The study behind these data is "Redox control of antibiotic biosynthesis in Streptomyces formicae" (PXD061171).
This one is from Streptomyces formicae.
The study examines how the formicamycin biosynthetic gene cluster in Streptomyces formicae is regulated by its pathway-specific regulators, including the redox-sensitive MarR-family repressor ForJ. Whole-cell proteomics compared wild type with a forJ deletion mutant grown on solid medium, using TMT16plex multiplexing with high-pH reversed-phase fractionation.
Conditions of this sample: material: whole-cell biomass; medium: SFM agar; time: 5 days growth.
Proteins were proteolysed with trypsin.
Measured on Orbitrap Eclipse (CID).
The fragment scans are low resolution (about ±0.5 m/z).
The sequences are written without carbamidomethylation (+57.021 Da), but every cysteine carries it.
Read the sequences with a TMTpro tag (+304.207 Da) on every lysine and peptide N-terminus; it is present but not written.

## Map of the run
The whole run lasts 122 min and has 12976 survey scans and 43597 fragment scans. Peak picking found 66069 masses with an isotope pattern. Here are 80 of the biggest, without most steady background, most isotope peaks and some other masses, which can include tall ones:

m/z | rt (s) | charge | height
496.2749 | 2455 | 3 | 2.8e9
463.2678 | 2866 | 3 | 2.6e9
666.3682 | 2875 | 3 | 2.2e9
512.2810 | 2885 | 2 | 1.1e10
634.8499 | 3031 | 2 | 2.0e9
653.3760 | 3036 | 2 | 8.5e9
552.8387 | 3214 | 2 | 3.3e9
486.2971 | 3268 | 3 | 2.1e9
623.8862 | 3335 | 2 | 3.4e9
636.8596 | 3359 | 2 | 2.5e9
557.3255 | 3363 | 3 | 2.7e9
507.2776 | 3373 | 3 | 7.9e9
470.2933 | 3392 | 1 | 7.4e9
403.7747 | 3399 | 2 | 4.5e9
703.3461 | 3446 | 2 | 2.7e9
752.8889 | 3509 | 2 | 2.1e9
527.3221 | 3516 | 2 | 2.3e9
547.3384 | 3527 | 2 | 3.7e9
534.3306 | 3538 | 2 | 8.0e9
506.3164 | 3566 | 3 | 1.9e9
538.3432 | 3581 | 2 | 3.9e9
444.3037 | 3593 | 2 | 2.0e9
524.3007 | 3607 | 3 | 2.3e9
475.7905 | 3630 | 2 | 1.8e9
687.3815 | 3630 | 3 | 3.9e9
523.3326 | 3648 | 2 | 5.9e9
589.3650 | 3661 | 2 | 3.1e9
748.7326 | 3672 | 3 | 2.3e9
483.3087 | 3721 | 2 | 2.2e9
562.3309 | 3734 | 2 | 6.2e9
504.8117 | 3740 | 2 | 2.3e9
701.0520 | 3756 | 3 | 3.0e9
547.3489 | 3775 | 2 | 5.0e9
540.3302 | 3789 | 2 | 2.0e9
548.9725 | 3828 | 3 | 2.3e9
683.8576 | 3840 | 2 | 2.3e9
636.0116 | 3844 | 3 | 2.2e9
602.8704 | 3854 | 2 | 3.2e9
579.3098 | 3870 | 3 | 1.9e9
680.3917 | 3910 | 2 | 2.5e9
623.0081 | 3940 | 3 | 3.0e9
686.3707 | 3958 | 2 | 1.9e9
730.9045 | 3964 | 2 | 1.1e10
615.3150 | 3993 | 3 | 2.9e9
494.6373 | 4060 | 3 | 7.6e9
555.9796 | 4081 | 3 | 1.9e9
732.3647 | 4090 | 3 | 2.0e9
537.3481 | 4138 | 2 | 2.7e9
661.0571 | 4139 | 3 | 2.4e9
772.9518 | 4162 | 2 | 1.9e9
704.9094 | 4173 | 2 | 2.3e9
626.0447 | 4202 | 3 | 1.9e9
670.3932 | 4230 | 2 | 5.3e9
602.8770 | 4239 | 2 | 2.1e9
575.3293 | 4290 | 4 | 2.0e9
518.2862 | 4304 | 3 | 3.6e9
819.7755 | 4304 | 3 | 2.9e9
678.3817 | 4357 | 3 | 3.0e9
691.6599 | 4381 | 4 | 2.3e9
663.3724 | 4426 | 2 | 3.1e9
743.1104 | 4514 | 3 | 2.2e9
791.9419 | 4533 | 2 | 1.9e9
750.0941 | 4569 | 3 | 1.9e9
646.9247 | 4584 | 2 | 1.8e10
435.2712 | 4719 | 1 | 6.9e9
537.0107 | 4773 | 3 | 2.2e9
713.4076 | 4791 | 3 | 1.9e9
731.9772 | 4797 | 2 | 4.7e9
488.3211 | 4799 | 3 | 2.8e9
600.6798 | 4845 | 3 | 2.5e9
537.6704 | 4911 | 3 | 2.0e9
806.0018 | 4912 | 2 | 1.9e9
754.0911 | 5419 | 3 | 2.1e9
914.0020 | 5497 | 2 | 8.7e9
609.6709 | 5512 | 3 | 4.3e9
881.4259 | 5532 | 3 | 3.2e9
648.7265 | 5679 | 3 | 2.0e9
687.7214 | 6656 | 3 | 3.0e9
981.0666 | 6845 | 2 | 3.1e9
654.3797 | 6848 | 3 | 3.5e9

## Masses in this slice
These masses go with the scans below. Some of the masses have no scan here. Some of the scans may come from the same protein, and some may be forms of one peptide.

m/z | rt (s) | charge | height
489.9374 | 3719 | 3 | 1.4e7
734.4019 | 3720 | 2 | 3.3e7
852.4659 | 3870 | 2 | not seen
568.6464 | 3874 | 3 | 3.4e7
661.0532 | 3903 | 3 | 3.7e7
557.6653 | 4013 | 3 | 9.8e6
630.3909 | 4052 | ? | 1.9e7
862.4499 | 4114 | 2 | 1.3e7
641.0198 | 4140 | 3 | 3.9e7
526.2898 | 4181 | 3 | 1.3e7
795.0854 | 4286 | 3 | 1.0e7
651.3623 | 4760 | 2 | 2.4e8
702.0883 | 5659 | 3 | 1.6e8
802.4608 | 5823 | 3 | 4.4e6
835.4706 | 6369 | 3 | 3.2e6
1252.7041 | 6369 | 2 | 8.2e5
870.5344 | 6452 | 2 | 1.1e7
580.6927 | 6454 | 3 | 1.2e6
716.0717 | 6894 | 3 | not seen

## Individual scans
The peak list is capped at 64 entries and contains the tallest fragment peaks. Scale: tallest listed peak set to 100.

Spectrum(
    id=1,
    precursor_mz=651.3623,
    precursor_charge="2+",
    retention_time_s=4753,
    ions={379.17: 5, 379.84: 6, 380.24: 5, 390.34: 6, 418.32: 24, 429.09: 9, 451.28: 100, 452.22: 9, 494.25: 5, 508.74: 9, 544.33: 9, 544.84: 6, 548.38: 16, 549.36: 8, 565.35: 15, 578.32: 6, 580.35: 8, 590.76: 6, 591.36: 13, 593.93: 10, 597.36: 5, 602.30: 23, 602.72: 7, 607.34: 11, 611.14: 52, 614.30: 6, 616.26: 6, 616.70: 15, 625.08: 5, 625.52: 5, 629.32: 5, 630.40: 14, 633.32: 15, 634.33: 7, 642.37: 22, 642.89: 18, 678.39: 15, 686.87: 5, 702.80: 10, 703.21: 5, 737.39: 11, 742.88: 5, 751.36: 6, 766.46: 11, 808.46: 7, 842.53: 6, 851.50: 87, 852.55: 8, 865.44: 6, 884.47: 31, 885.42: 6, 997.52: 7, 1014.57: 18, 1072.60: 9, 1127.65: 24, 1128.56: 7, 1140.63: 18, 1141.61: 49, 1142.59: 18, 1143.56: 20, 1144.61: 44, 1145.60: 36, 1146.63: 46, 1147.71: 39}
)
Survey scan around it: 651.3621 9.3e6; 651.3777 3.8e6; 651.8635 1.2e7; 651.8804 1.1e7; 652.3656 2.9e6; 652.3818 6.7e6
Assignments:
m/z 451.28: y3 +YLR
m/z 737.39: y6 +GND
m/z 884.47: y7 +F
m/z 418.32: b1 +L
m/z 565.35: b2 +F
m/z 851.50: b5 +GND
m/z 1014.57: b6 +Y
m/z 1127.65: b7 +L
m/z 997.52: b6-NH3
m/z 390.34: a1
m/z 548.38: b2-NH3 or y4-H2O
m/z 642.37: prec-H2O++
m/z 452.22: y3 13C
m/z 852.55: b5 13C
m/z 885.42: y7 13C
m/z 1128.56: b7 13C
Best match: LFGNDYLR
Conf.: 95%

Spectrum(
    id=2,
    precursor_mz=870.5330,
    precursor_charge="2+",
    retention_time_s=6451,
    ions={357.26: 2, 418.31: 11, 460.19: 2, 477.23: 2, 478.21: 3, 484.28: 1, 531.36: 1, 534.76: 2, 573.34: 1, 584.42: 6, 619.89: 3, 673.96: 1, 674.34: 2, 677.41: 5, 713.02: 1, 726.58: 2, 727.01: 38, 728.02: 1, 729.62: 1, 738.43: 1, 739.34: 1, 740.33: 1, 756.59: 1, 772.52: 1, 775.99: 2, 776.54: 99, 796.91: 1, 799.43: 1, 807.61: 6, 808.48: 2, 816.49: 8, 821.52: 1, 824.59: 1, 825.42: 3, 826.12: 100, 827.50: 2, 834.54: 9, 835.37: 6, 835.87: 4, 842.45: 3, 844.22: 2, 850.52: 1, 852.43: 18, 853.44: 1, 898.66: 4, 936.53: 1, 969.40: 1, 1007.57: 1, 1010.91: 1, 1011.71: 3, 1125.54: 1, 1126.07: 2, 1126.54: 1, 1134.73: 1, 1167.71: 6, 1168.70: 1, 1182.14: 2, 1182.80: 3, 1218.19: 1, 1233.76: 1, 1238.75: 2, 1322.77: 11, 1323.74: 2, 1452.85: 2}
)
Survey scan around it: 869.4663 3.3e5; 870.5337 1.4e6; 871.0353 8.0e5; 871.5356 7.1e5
Assignments:
m/z 573.34: y6
m/z 842.45: y9 +LGV
m/z 1322.77: y15
m/z 418.31: b1 +L
m/z 898.66: b7
m/z 1011.71: b8 +L
m/z 1167.71: b10 +GV
m/z 1238.75: b11 +A
m/z 1452.85: b13 +DV
m/z 1323.74: y15 13C
Best match: LPGGGLVLGVADVVVA
Conf.: 90%

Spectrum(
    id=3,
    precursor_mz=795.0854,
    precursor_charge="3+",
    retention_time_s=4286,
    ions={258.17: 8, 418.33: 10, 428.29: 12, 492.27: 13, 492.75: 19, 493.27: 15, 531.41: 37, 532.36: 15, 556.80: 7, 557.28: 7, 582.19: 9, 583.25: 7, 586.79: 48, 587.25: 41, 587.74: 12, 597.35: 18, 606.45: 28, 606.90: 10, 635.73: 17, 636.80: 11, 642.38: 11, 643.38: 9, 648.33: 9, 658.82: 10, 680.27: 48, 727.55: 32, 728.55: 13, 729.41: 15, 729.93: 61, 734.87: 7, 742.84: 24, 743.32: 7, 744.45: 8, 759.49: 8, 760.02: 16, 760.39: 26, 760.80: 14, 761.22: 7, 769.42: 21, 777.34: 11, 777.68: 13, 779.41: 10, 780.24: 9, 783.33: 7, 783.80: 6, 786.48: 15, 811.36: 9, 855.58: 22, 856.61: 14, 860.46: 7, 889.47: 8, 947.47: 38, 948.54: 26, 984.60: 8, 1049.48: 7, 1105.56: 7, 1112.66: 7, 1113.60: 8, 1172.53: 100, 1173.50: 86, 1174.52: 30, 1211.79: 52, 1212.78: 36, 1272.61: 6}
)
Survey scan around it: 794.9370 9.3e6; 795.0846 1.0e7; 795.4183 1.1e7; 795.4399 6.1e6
Assignments:
m/z 597.35: y5
m/z 760.39: y6 +Y
m/z 889.47: y7 +E
m/z 1172.53: y10 +PGE
m/z 586.79: y10++
m/z 418.33: b1 +I
m/z 531.41: b2 +L
m/z 727.55: b4 +PV
m/z 855.58: b5 +Q
m/z 984.60: b6 +E
m/z 1112.66: b7 +Q
m/z 1211.79: b8 +V
m/z 1105.56: b17++
m/z 743.32: y6-NH3
m/z 532.36: b2 13C
m/z 728.55: b4 13C
m/z 856.61: b5 13C
m/z 1173.50: y10 13C
m/z 1212.78: b8 13C
Best match: ILPVQEQVPGEEYPHGMR
Conf.: 99%

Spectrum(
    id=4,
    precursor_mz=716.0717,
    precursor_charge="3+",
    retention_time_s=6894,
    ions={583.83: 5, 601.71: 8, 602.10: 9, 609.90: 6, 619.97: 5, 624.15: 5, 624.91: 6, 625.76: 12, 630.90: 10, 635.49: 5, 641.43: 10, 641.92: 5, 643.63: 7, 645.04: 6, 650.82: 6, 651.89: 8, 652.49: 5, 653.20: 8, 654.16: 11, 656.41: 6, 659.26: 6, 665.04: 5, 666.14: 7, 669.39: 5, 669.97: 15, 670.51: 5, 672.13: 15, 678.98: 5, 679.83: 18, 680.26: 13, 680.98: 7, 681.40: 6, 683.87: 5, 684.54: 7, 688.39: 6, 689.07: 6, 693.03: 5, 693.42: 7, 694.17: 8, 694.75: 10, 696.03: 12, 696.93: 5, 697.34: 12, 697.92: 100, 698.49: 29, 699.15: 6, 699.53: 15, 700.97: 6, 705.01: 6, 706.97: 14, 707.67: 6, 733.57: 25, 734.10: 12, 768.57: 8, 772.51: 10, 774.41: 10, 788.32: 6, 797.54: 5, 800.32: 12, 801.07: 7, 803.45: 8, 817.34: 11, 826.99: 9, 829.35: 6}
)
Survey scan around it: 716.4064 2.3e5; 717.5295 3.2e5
Assignments: nothing assigned
Best match: no confident match

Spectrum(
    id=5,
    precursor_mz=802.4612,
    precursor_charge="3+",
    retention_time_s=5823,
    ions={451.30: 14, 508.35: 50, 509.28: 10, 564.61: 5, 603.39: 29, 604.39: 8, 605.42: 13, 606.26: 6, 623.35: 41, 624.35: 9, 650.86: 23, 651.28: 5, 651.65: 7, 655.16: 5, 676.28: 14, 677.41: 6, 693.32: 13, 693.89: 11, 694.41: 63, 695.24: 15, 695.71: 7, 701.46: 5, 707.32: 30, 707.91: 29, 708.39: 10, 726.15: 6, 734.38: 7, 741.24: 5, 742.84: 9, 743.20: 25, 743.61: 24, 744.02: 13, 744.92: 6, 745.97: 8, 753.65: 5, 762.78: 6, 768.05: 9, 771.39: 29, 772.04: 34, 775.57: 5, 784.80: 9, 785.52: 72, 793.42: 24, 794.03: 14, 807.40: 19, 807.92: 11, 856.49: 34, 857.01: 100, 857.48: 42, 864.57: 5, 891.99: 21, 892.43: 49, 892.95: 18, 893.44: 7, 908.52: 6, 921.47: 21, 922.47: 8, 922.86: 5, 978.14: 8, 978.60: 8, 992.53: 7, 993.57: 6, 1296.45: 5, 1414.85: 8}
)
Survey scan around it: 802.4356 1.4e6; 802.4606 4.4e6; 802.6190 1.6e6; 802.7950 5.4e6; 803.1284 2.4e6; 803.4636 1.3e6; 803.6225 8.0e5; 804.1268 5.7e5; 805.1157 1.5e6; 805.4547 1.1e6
Assignments:
m/z 451.30: y1 +K
m/z 508.35: y2 +G
m/z 623.35: y3 +D
m/z 694.41: y4 +A
m/z 793.42: y5 +V
m/z 864.57: y6 +A
m/z 921.47: y7 +G
m/z 992.53: y8 +A
m/z 603.39: b4
m/z 650.86: b11++
m/z 707.32: b12++ +I
m/z 743.20: b13++ +A
m/z 771.39: b14++ +G
m/z 807.40: b15++ +A
m/z 856.49: b16++ +V
m/z 892.43: b17++ +A
m/z 978.14: b19++ +DG
m/z 605.42: y3-H2O
m/z 676.28: y4-H2O
m/z 509.28: y2 13C
m/z 604.39: b4 13C
m/z 606.26: y3-H2O 13C
m/z 624.35: y3 13C
m/z 695.24: y4 13C
m/z 922.47: y7 13C
Best match: GLGAPPFALDGIAGAVADGK
Conf.: 99%

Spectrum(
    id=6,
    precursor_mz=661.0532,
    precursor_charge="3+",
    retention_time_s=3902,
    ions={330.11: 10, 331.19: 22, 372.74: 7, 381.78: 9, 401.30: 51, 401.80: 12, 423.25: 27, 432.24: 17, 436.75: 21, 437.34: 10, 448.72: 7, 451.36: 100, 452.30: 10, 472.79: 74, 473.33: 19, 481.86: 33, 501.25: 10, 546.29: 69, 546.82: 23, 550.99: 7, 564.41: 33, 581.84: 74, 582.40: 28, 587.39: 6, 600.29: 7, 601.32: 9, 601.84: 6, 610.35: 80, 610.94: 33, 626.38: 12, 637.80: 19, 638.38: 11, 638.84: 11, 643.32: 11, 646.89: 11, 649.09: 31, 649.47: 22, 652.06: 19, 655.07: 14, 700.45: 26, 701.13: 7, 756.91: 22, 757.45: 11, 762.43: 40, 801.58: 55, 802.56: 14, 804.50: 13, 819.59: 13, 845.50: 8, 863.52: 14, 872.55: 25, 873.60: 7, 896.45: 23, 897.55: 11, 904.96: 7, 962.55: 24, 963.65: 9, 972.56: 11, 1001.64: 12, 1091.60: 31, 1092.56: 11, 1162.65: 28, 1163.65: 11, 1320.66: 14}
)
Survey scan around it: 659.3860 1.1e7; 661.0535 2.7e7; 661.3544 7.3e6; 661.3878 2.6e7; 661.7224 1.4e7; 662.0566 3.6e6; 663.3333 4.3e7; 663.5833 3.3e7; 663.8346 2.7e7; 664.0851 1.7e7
Assignments:
m/z 451.36: y1 +K
m/z 564.41: y2 +L
m/z 819.59: y5 +GTP
m/z 863.52: b6
m/z 962.55: b7 +V
m/z 481.86: b7++
m/z 1091.60: b8 +E
m/z 546.29: b8++
m/z 1162.65: b9 +A
m/z 581.84: b9++
m/z 1320.66: b11 +GT
m/z 872.55: y6-H2O
m/z 1001.64: y7-H2O
m/z 550.99: y8-H2O++
m/z 845.50: b6-H2O
m/z 472.79: b7-H2O++
m/z 652.06: b11-H2O++
m/z 700.45: b12-H2O++
m/z 756.91: b13-H2O++
m/z 381.78: y4++ or b5++
m/z 601.32: b10-H2O++ or y9-H2O++
m/z 610.35: y9++ or b10++
m/z 762.43: b5 or y4
m/z 655.07: prec-H2O+++
m/z 452.30: y1 13C
m/z 963.65: b7 13C
m/z 1092.56: b8 13C
m/z 1163.65: b9 13C
Best match: EAGTVTVEAGTPLK
Conf.: 99%

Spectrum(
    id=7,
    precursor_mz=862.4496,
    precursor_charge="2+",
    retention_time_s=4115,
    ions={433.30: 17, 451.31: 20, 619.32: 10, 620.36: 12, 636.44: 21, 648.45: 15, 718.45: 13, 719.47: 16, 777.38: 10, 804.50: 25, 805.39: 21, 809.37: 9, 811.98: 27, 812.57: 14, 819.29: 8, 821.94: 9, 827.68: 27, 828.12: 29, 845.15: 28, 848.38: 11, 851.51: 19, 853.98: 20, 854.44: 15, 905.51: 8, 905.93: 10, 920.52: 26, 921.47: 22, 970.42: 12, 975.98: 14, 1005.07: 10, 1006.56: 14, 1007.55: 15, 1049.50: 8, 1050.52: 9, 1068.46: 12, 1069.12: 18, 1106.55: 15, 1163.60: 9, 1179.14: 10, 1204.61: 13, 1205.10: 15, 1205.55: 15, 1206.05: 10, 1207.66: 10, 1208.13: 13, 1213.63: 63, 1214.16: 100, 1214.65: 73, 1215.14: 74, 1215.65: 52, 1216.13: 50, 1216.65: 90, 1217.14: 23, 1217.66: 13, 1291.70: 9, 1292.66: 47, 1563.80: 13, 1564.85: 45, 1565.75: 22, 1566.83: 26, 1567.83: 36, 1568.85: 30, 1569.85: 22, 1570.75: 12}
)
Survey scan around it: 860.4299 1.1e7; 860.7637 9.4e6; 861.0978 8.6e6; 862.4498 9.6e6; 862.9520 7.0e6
Assignments:
m/z 804.50: y7
m/z 1006.56: y9 +SD
m/z 1291.70: y11 +WV
m/z 433.30: b1 +Q
m/z 619.32: b2 +W
m/z 718.45: b3 +V
m/z 920.52: b5 +SD
m/z 1049.50: b6 +E
m/z 777.38: a4
Best match: QWVSDELTQSAR
Conf.: 90%

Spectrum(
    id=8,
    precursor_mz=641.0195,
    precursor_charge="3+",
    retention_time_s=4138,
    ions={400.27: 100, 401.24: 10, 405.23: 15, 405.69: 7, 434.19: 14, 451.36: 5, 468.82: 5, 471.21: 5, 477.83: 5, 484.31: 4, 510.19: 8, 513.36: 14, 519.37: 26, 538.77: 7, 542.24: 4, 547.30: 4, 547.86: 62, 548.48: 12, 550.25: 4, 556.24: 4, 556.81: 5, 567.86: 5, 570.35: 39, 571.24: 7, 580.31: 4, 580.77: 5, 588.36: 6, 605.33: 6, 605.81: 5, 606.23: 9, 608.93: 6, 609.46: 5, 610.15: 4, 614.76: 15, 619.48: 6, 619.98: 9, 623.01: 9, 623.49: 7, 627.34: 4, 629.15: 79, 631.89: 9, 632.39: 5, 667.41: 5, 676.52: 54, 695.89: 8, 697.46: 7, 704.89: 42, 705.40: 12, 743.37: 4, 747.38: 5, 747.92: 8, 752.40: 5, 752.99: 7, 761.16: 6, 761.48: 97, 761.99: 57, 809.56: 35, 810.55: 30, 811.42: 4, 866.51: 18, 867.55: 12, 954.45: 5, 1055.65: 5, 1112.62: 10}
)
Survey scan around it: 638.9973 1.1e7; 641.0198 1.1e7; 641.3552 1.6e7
Assignments:
m/z 400.27: y3 +PQR
m/z 513.36: y4 +I
m/z 570.35: y5 +G
m/z 809.56: y8 +PAA
m/z 405.23: y8++
m/z 866.51: y9 +G
m/z 484.31: y10++ +T
m/z 550.25: b3 +SAS
m/z 697.46: b4 +F
m/z 1055.65: b8
m/z 1112.62: b9 +G
m/z 605.33: b10++ +P
m/z 676.52: b12++ +AA
m/z 704.89: b13++ +G
m/z 761.48: b14++ +I
m/z 631.89: b11-H2O++
m/z 434.19: y9++ or b6++
m/z 401.24: y3 13C
m/z 571.24: y5 13C
Best match: SASFLGSTGPAAGIPQR
Conf.: 99%

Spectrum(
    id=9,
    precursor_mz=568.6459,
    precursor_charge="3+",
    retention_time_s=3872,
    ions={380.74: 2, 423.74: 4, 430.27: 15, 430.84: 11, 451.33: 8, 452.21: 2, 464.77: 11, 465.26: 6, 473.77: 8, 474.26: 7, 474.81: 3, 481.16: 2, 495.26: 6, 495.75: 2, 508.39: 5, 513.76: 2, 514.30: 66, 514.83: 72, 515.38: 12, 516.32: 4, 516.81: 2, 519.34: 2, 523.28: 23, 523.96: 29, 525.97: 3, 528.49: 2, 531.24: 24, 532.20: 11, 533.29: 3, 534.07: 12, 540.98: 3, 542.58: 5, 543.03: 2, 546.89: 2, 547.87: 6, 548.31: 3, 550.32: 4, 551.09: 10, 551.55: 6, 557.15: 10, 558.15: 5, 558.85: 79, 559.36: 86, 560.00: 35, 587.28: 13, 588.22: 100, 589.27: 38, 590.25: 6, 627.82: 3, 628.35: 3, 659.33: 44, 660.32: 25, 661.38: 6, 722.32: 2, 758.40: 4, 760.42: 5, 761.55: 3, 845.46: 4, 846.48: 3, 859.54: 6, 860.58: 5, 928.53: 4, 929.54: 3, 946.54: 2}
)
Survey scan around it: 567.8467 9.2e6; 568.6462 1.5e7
Assignments:
m/z 531.24: y5
m/z 588.22: y6 +G
m/z 659.33: y7 +A
m/z 758.40: y8 +V
m/z 845.46: y9 +S
m/z 551.09: y12++ +VGV
m/z 760.42: b5
m/z 859.54: b6 +V
m/z 430.27: b6++
m/z 946.54: b7 +S
m/z 523.28: b8++ +V
m/z 558.85: b9++ +A
m/z 587.28: b10++ +G
m/z 519.34: a2
m/z 514.30: b8-H2O++ or y5-NH3
m/z 532.20: y5 13C
m/z 589.27: y6 13C
m/z 761.55: b5 13C
Best match: IEGVGVSVAGPDGSR
Conf.: 99%

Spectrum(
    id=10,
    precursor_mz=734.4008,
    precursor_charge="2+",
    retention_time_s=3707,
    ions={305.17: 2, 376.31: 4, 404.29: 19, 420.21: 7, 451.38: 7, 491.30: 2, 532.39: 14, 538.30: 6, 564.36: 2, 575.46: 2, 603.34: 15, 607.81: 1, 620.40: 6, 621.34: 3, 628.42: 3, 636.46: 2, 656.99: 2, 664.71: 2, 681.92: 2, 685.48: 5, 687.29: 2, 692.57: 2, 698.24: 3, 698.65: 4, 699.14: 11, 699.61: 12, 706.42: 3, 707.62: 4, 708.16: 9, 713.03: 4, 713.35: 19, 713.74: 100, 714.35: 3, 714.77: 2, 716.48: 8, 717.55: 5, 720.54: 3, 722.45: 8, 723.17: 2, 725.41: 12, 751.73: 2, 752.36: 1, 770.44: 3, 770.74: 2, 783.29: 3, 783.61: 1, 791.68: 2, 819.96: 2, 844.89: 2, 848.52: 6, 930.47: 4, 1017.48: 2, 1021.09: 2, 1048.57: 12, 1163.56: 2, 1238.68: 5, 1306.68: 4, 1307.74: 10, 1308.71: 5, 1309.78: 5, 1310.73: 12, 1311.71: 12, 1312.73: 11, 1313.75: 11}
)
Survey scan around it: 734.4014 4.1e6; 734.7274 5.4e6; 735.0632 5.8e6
Assignments:
m/z 451.38: y1 +K
m/z 538.30: y2 +S
m/z 685.48: y3 +F
m/z 848.52: y4 +Y
m/z 1048.57: y6 +AE
m/z 420.21: b1 +D
m/z 491.30: b2 +A
m/z 620.40: b3 +E
m/z 783.29: b4 +Y
m/z 930.47: b5 +F
m/z 1017.48: b6 +S
m/z 603.34: b3-NH3
m/z 725.41: prec-H2O++
m/z 621.34: b3 13C
Best match: DAEYFSK
Conf.: 90%

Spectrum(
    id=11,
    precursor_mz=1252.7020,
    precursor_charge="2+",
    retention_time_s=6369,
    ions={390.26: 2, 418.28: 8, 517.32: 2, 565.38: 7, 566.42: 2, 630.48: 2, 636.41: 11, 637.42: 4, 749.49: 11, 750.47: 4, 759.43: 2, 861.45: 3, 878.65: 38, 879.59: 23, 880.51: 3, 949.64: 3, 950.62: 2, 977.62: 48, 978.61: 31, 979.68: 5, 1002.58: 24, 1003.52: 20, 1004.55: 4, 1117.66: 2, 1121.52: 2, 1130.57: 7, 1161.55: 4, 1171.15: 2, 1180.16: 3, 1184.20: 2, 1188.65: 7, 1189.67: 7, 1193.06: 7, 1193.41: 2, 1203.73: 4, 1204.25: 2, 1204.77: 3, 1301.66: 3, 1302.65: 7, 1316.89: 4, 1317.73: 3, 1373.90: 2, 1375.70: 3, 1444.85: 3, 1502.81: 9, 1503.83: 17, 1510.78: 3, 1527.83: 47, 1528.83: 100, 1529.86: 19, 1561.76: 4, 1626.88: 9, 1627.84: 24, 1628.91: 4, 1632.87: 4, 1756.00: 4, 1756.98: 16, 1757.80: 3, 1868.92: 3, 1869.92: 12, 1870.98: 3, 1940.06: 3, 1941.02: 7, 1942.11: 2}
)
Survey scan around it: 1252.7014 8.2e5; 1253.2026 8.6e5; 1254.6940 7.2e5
Assignments:
m/z 517.32: y5
m/z 630.48: y6 +I
m/z 759.43: y7 +E
m/z 1002.58: y10 +GSV
m/z 1117.66: y11 +D
m/z 1188.65: y12 +A
m/z 1301.66: y13 +I
m/z 1527.83: y15 +PE
m/z 1626.88: y16 +V
m/z 1756.00: y17 +E
m/z 1868.92: y18 +L
m/z 1940.06: y19 +A
m/z 418.28: b1 +L
m/z 565.38: b2 +F
m/z 636.41: b3 +A
m/z 749.49: b4 +L
m/z 977.62: b6 +EV
m/z 1203.73: b8 +PE
m/z 1316.89: b9 +I
m/z 1502.81: b11 +AD
m/z 1510.78: y15-NH3
m/z 390.26: a1
m/z 949.64: a6
m/z 878.65: y17++ or b5
m/z 566.42: b2 13C
m/z 637.42: b3 13C
m/z 750.47: b4 13C
m/z 978.61: b6 13C
m/z 1003.52: y10 13C
m/z 1317.73: b9 13C
Best match: LFALEVPEIADGSVEISAIAR
Conf.: 99%

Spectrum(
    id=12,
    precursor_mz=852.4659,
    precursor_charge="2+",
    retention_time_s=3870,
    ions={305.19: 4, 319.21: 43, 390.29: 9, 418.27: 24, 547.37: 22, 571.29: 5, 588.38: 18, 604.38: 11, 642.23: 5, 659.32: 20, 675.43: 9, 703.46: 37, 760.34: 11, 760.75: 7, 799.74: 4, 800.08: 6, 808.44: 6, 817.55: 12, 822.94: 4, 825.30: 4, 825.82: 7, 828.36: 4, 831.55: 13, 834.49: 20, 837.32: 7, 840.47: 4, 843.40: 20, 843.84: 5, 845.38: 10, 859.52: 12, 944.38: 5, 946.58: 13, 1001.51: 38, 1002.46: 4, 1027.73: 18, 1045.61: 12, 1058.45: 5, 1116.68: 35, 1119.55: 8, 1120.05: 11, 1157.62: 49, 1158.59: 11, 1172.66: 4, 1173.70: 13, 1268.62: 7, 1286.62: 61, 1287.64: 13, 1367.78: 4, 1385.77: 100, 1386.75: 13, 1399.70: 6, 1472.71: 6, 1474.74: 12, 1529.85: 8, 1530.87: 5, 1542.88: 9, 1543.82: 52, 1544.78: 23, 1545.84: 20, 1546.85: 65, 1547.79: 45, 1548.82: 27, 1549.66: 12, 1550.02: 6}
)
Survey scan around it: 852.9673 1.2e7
Same neutral mass as scan 9, in a different charge state and at about the same time. Recurring here: scan 9's b5, b6, b7, y6, y7 and y9.
Assignments:
m/z 319.21: y3 +GSR
m/z 588.38: y6 +GPD
m/z 659.32: y7 +A
m/z 845.38: y9 +SV
m/z 944.38: y10 +V
m/z 1001.51: y11 +G
m/z 1157.62: y13 +GV
m/z 1286.62: y14 +E
m/z 418.27: b1 +I
m/z 547.37: b2 +E
m/z 604.38: b3 +G
m/z 703.46: b4 +V
m/z 760.34: b5 +G
m/z 859.52: b6 +V
m/z 946.58: b7 +S
m/z 1045.61: b8 +V
m/z 1116.68: b9 +A
m/z 1173.70: b10 +G
m/z 1385.77: b12 +PD
m/z 1529.85: b14 +GS
m/z 571.29: y6-NH3
m/z 642.23: y7-NH3
m/z 828.36: y9-NH3
m/z 1268.62: y14-H2O
m/z 1367.78: b12-H2O
m/z 390.29: a1
m/z 675.43: a4
m/z 831.55: a6
m/z 843.40: prec-H2O++
m/z 1002.46: y11 13C
m/z 1158.59: y13 13C
m/z 1287.64: y14 13C
m/z 1386.75: b12 13C
m/z 1530.87: b14 13C
Best match: IEGVGVSVAGPDGSR
Conf.: 99%

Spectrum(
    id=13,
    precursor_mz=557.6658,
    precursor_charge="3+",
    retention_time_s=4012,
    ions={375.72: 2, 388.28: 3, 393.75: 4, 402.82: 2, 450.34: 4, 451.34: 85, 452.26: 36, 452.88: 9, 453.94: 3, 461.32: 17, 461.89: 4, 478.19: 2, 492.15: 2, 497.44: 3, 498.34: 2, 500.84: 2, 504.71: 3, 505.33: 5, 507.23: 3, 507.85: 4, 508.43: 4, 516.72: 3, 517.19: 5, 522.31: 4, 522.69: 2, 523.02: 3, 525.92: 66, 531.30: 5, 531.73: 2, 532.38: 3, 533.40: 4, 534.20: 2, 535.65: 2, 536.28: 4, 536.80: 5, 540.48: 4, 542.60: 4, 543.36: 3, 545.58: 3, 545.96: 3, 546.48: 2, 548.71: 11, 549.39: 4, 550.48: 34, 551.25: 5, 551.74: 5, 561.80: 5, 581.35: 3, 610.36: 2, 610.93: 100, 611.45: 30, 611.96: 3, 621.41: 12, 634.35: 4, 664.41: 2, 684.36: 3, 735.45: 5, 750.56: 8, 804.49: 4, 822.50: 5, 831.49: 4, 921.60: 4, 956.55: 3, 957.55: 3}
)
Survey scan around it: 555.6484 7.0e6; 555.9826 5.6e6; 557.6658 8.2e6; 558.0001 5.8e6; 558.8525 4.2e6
Assignments:
m/z 451.34: y1 +K
m/z 550.48: y2 +V
m/z 621.41: y3 +A
m/z 750.56: y4 +E
m/z 634.35: b3 +DTL
m/z 735.45: b4 +T
m/z 822.50: b5 +S
m/z 921.60: b6 +V
m/z 461.32: b6++
m/z 525.92: b7++ +E
m/z 610.93: b9++ +AV
Best match: DTLTSVEAVK
Conf.: 99%

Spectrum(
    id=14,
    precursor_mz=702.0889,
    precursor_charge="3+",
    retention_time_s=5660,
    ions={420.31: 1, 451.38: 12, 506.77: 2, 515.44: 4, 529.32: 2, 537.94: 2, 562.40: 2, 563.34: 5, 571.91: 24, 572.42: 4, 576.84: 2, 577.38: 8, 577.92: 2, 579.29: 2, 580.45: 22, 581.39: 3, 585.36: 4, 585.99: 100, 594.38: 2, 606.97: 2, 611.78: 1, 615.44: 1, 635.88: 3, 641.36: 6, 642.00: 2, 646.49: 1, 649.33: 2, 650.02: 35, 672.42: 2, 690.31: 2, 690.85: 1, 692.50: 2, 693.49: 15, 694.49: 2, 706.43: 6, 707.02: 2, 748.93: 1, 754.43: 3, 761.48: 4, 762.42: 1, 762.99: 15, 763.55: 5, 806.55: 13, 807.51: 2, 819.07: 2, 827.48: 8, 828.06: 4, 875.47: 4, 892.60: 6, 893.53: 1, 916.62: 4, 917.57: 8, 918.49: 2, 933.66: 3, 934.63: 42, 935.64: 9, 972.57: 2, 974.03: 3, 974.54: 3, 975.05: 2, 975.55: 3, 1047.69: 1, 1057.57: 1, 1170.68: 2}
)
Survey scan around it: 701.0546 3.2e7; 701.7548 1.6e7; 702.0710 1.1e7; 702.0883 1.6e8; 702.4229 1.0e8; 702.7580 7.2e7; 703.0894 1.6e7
Assignments:
m/z 451.38: y1 +K
m/z 580.45: y2 +E
m/z 693.49: y3 +L
m/z 806.55: y4 +L
m/z 935.64: y5 +E
m/z 571.91: y12+++
m/z 585.36: b8++
m/z 650.02: b9++ +E
m/z 706.43: b10++ +L
m/z 762.99: b11++ +L
m/z 827.48: b12++ +E
m/z 562.40: y2-H2O
m/z 563.34: y2-NH3
m/z 917.57: y5-H2O
m/z 581.39: y2 13C
m/z 694.49: y3 13C
m/z 807.51: y4 13C
m/z 918.49: y5-H2O 13C
Best match: SEHLALTLELLEK
Conf.: 85%

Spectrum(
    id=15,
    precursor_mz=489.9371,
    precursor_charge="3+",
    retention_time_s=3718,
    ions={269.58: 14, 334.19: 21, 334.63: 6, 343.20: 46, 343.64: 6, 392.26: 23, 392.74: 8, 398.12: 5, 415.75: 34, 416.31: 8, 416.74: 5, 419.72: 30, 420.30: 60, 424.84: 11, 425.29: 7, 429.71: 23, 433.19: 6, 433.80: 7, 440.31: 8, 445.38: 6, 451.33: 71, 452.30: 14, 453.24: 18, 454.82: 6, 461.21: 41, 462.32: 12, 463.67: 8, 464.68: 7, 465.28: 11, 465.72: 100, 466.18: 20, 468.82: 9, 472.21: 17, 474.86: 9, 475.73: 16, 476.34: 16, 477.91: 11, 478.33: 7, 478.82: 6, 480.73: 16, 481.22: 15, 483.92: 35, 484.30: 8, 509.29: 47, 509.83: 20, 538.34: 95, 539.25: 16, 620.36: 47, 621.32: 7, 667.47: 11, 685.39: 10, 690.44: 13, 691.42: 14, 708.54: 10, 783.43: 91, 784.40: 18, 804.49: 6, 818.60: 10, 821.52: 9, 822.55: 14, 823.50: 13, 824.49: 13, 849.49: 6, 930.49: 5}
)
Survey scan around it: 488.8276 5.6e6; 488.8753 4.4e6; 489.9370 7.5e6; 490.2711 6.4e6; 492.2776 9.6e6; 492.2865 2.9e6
Same neutral mass as scan 10, in a different charge state and at about the same time. Shared peaks include scan 10's b1, b3, b4, b5, y1, y2 and y3.
Assignments:
m/z 451.33: y1 +K
m/z 538.34: y2 +S
m/z 685.39: y3 +F
m/z 343.20: y3++
m/z 424.84: y4++ +Y
m/z 420.30: b1 +D
m/z 620.36: b3 +AE
m/z 783.43: b4 +Y
m/z 930.49: b5 +F
m/z 465.72: b5++
m/z 509.29: b6++ +S
m/z 667.47: y3-H2O
m/z 392.26: a1 or b4++
m/z 483.92: prec-H2O+++
m/z 452.30: y1 13C
m/z 539.25: y2 13C
m/z 621.32: b3 13C
m/z 784.40: b4 13C
Best match: DAEYFSK
Conf.: 99%

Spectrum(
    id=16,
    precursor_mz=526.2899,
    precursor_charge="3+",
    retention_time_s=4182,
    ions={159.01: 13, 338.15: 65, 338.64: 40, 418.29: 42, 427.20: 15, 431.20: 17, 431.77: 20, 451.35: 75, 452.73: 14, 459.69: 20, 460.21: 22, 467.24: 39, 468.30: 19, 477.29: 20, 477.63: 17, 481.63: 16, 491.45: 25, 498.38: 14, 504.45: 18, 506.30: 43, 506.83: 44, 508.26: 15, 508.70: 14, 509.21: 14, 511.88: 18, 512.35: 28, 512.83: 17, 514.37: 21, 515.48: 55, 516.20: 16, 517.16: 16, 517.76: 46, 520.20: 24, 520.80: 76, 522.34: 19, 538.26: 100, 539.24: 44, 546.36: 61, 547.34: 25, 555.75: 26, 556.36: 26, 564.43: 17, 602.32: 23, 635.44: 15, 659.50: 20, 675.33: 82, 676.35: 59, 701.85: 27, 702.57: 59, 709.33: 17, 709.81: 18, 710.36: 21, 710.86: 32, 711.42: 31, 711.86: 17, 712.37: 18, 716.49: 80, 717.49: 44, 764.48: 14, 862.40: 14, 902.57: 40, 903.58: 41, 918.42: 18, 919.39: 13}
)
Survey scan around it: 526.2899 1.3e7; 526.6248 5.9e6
Assignments:
m/z 467.24: y3 +YER
m/z 538.26: y4 +A
m/z 675.33: y5 +H
m/z 338.15: y5++
m/z 431.20: y6++ +W
m/z 918.42: y7 +G
m/z 460.21: y7++
m/z 516.20: y8++ +L
m/z 418.29: b1 +L
m/z 546.36: b2 +Q
m/z 659.50: b3 +L
m/z 716.49: b4 +G
m/z 902.57: b5 +W
m/z 555.75: b7++ +HA
m/z 701.85: b9++ +YE
m/z 159.01: Imm-W
m/z 539.24: y4 13C
m/z 547.34: b2 13C
m/z 717.49: b4 13C
m/z 919.39: y7 13C
Best match: LQLGWHAYER
Conf.: 99%

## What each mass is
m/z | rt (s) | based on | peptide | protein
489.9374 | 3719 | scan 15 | DAEYFSK | FAD-dependent oxidoreductase (A0A291QHP9)
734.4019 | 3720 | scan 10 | DAEYFSK | FAD-dependent oxidoreductase (A0A291QHP9)
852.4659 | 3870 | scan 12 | IEGVGVSVAGPDGSR | Putative oxygenase subunit (A0A291QFF6)
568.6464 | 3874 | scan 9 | IEGVGVSVAGPDGSR | Putative oxygenase subunit (A0A291QFF6)
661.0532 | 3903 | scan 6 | EAGTVTVEAGTPLK | FAD-dependent oxidoreductase (A0A291QHP9)
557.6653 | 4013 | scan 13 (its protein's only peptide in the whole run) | DTLTSVEAVK | Zinc finger CGNR domain-containing protein (A0A291QFX3) (rests on one peptide)
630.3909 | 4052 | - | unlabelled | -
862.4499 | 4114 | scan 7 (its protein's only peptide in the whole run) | QWVSDELTQSAR | Putative ntegral membrane protein (A0A291QEN4) (rests on one peptide)
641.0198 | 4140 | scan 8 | SASFLGSTGPAAGIPQR | Uncharacterized protein (A0A291QI48)
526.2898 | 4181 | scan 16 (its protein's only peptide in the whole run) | LQLGWHAYER | Cys-tRNA(Pro) deacylase YbaK (A0A291QIJ1) (rests on one peptide)
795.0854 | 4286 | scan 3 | ILPVQEQVPGEEYPHGMR | nusA
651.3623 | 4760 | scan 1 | LFGNDYLR | FAD-dependent oxidoreductase (A0A291QHP9)
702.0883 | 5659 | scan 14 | SEHLALTLELLEK | Putative oxygenase subunit (A0A291QFF6)
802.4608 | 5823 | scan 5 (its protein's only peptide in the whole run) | GLGAPPFALDGIAGAVADGK | Transcriptional regulator, GntR family (A0A291Q3W4) (rests on one peptide)
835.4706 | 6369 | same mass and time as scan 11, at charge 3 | LFALEVPEIADGSVEISAIAR | nusA
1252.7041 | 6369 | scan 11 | LFALEVPEIADGSVEISAIAR | nusA
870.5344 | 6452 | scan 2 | LPGGGLVLGVADVVVA | Putative oxygenase subunit (A0A291QFF6)
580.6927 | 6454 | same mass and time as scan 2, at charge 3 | LPGGGLVLGVADVVVA | Putative oxygenase subunit (A0A291QFF6)
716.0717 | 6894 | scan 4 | unlabelled | -

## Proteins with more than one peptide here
- Scans 1, 6, 10 and 15: 3 peptides of FAD-dependent oxidoreductase (KY5_5986c, A0A291QHP9). These scans cover residues 89-102, 407-413 and 433-440 of its 445 residues.
- Scans 2, 9, 12 and 14: 3 peptides of Putative oxygenase subunit (KY5_5431, A0A291QFF6). These scans cover residues 72-86, 236-248 and 284-299 of its 412 residues.
- Scans 3 and 11: 2 peptides of Transcription termination/antitermination protein NusA (nusA, A0A291QH72). These scans cover residues 141-158 and 188-208 of its 329 residues.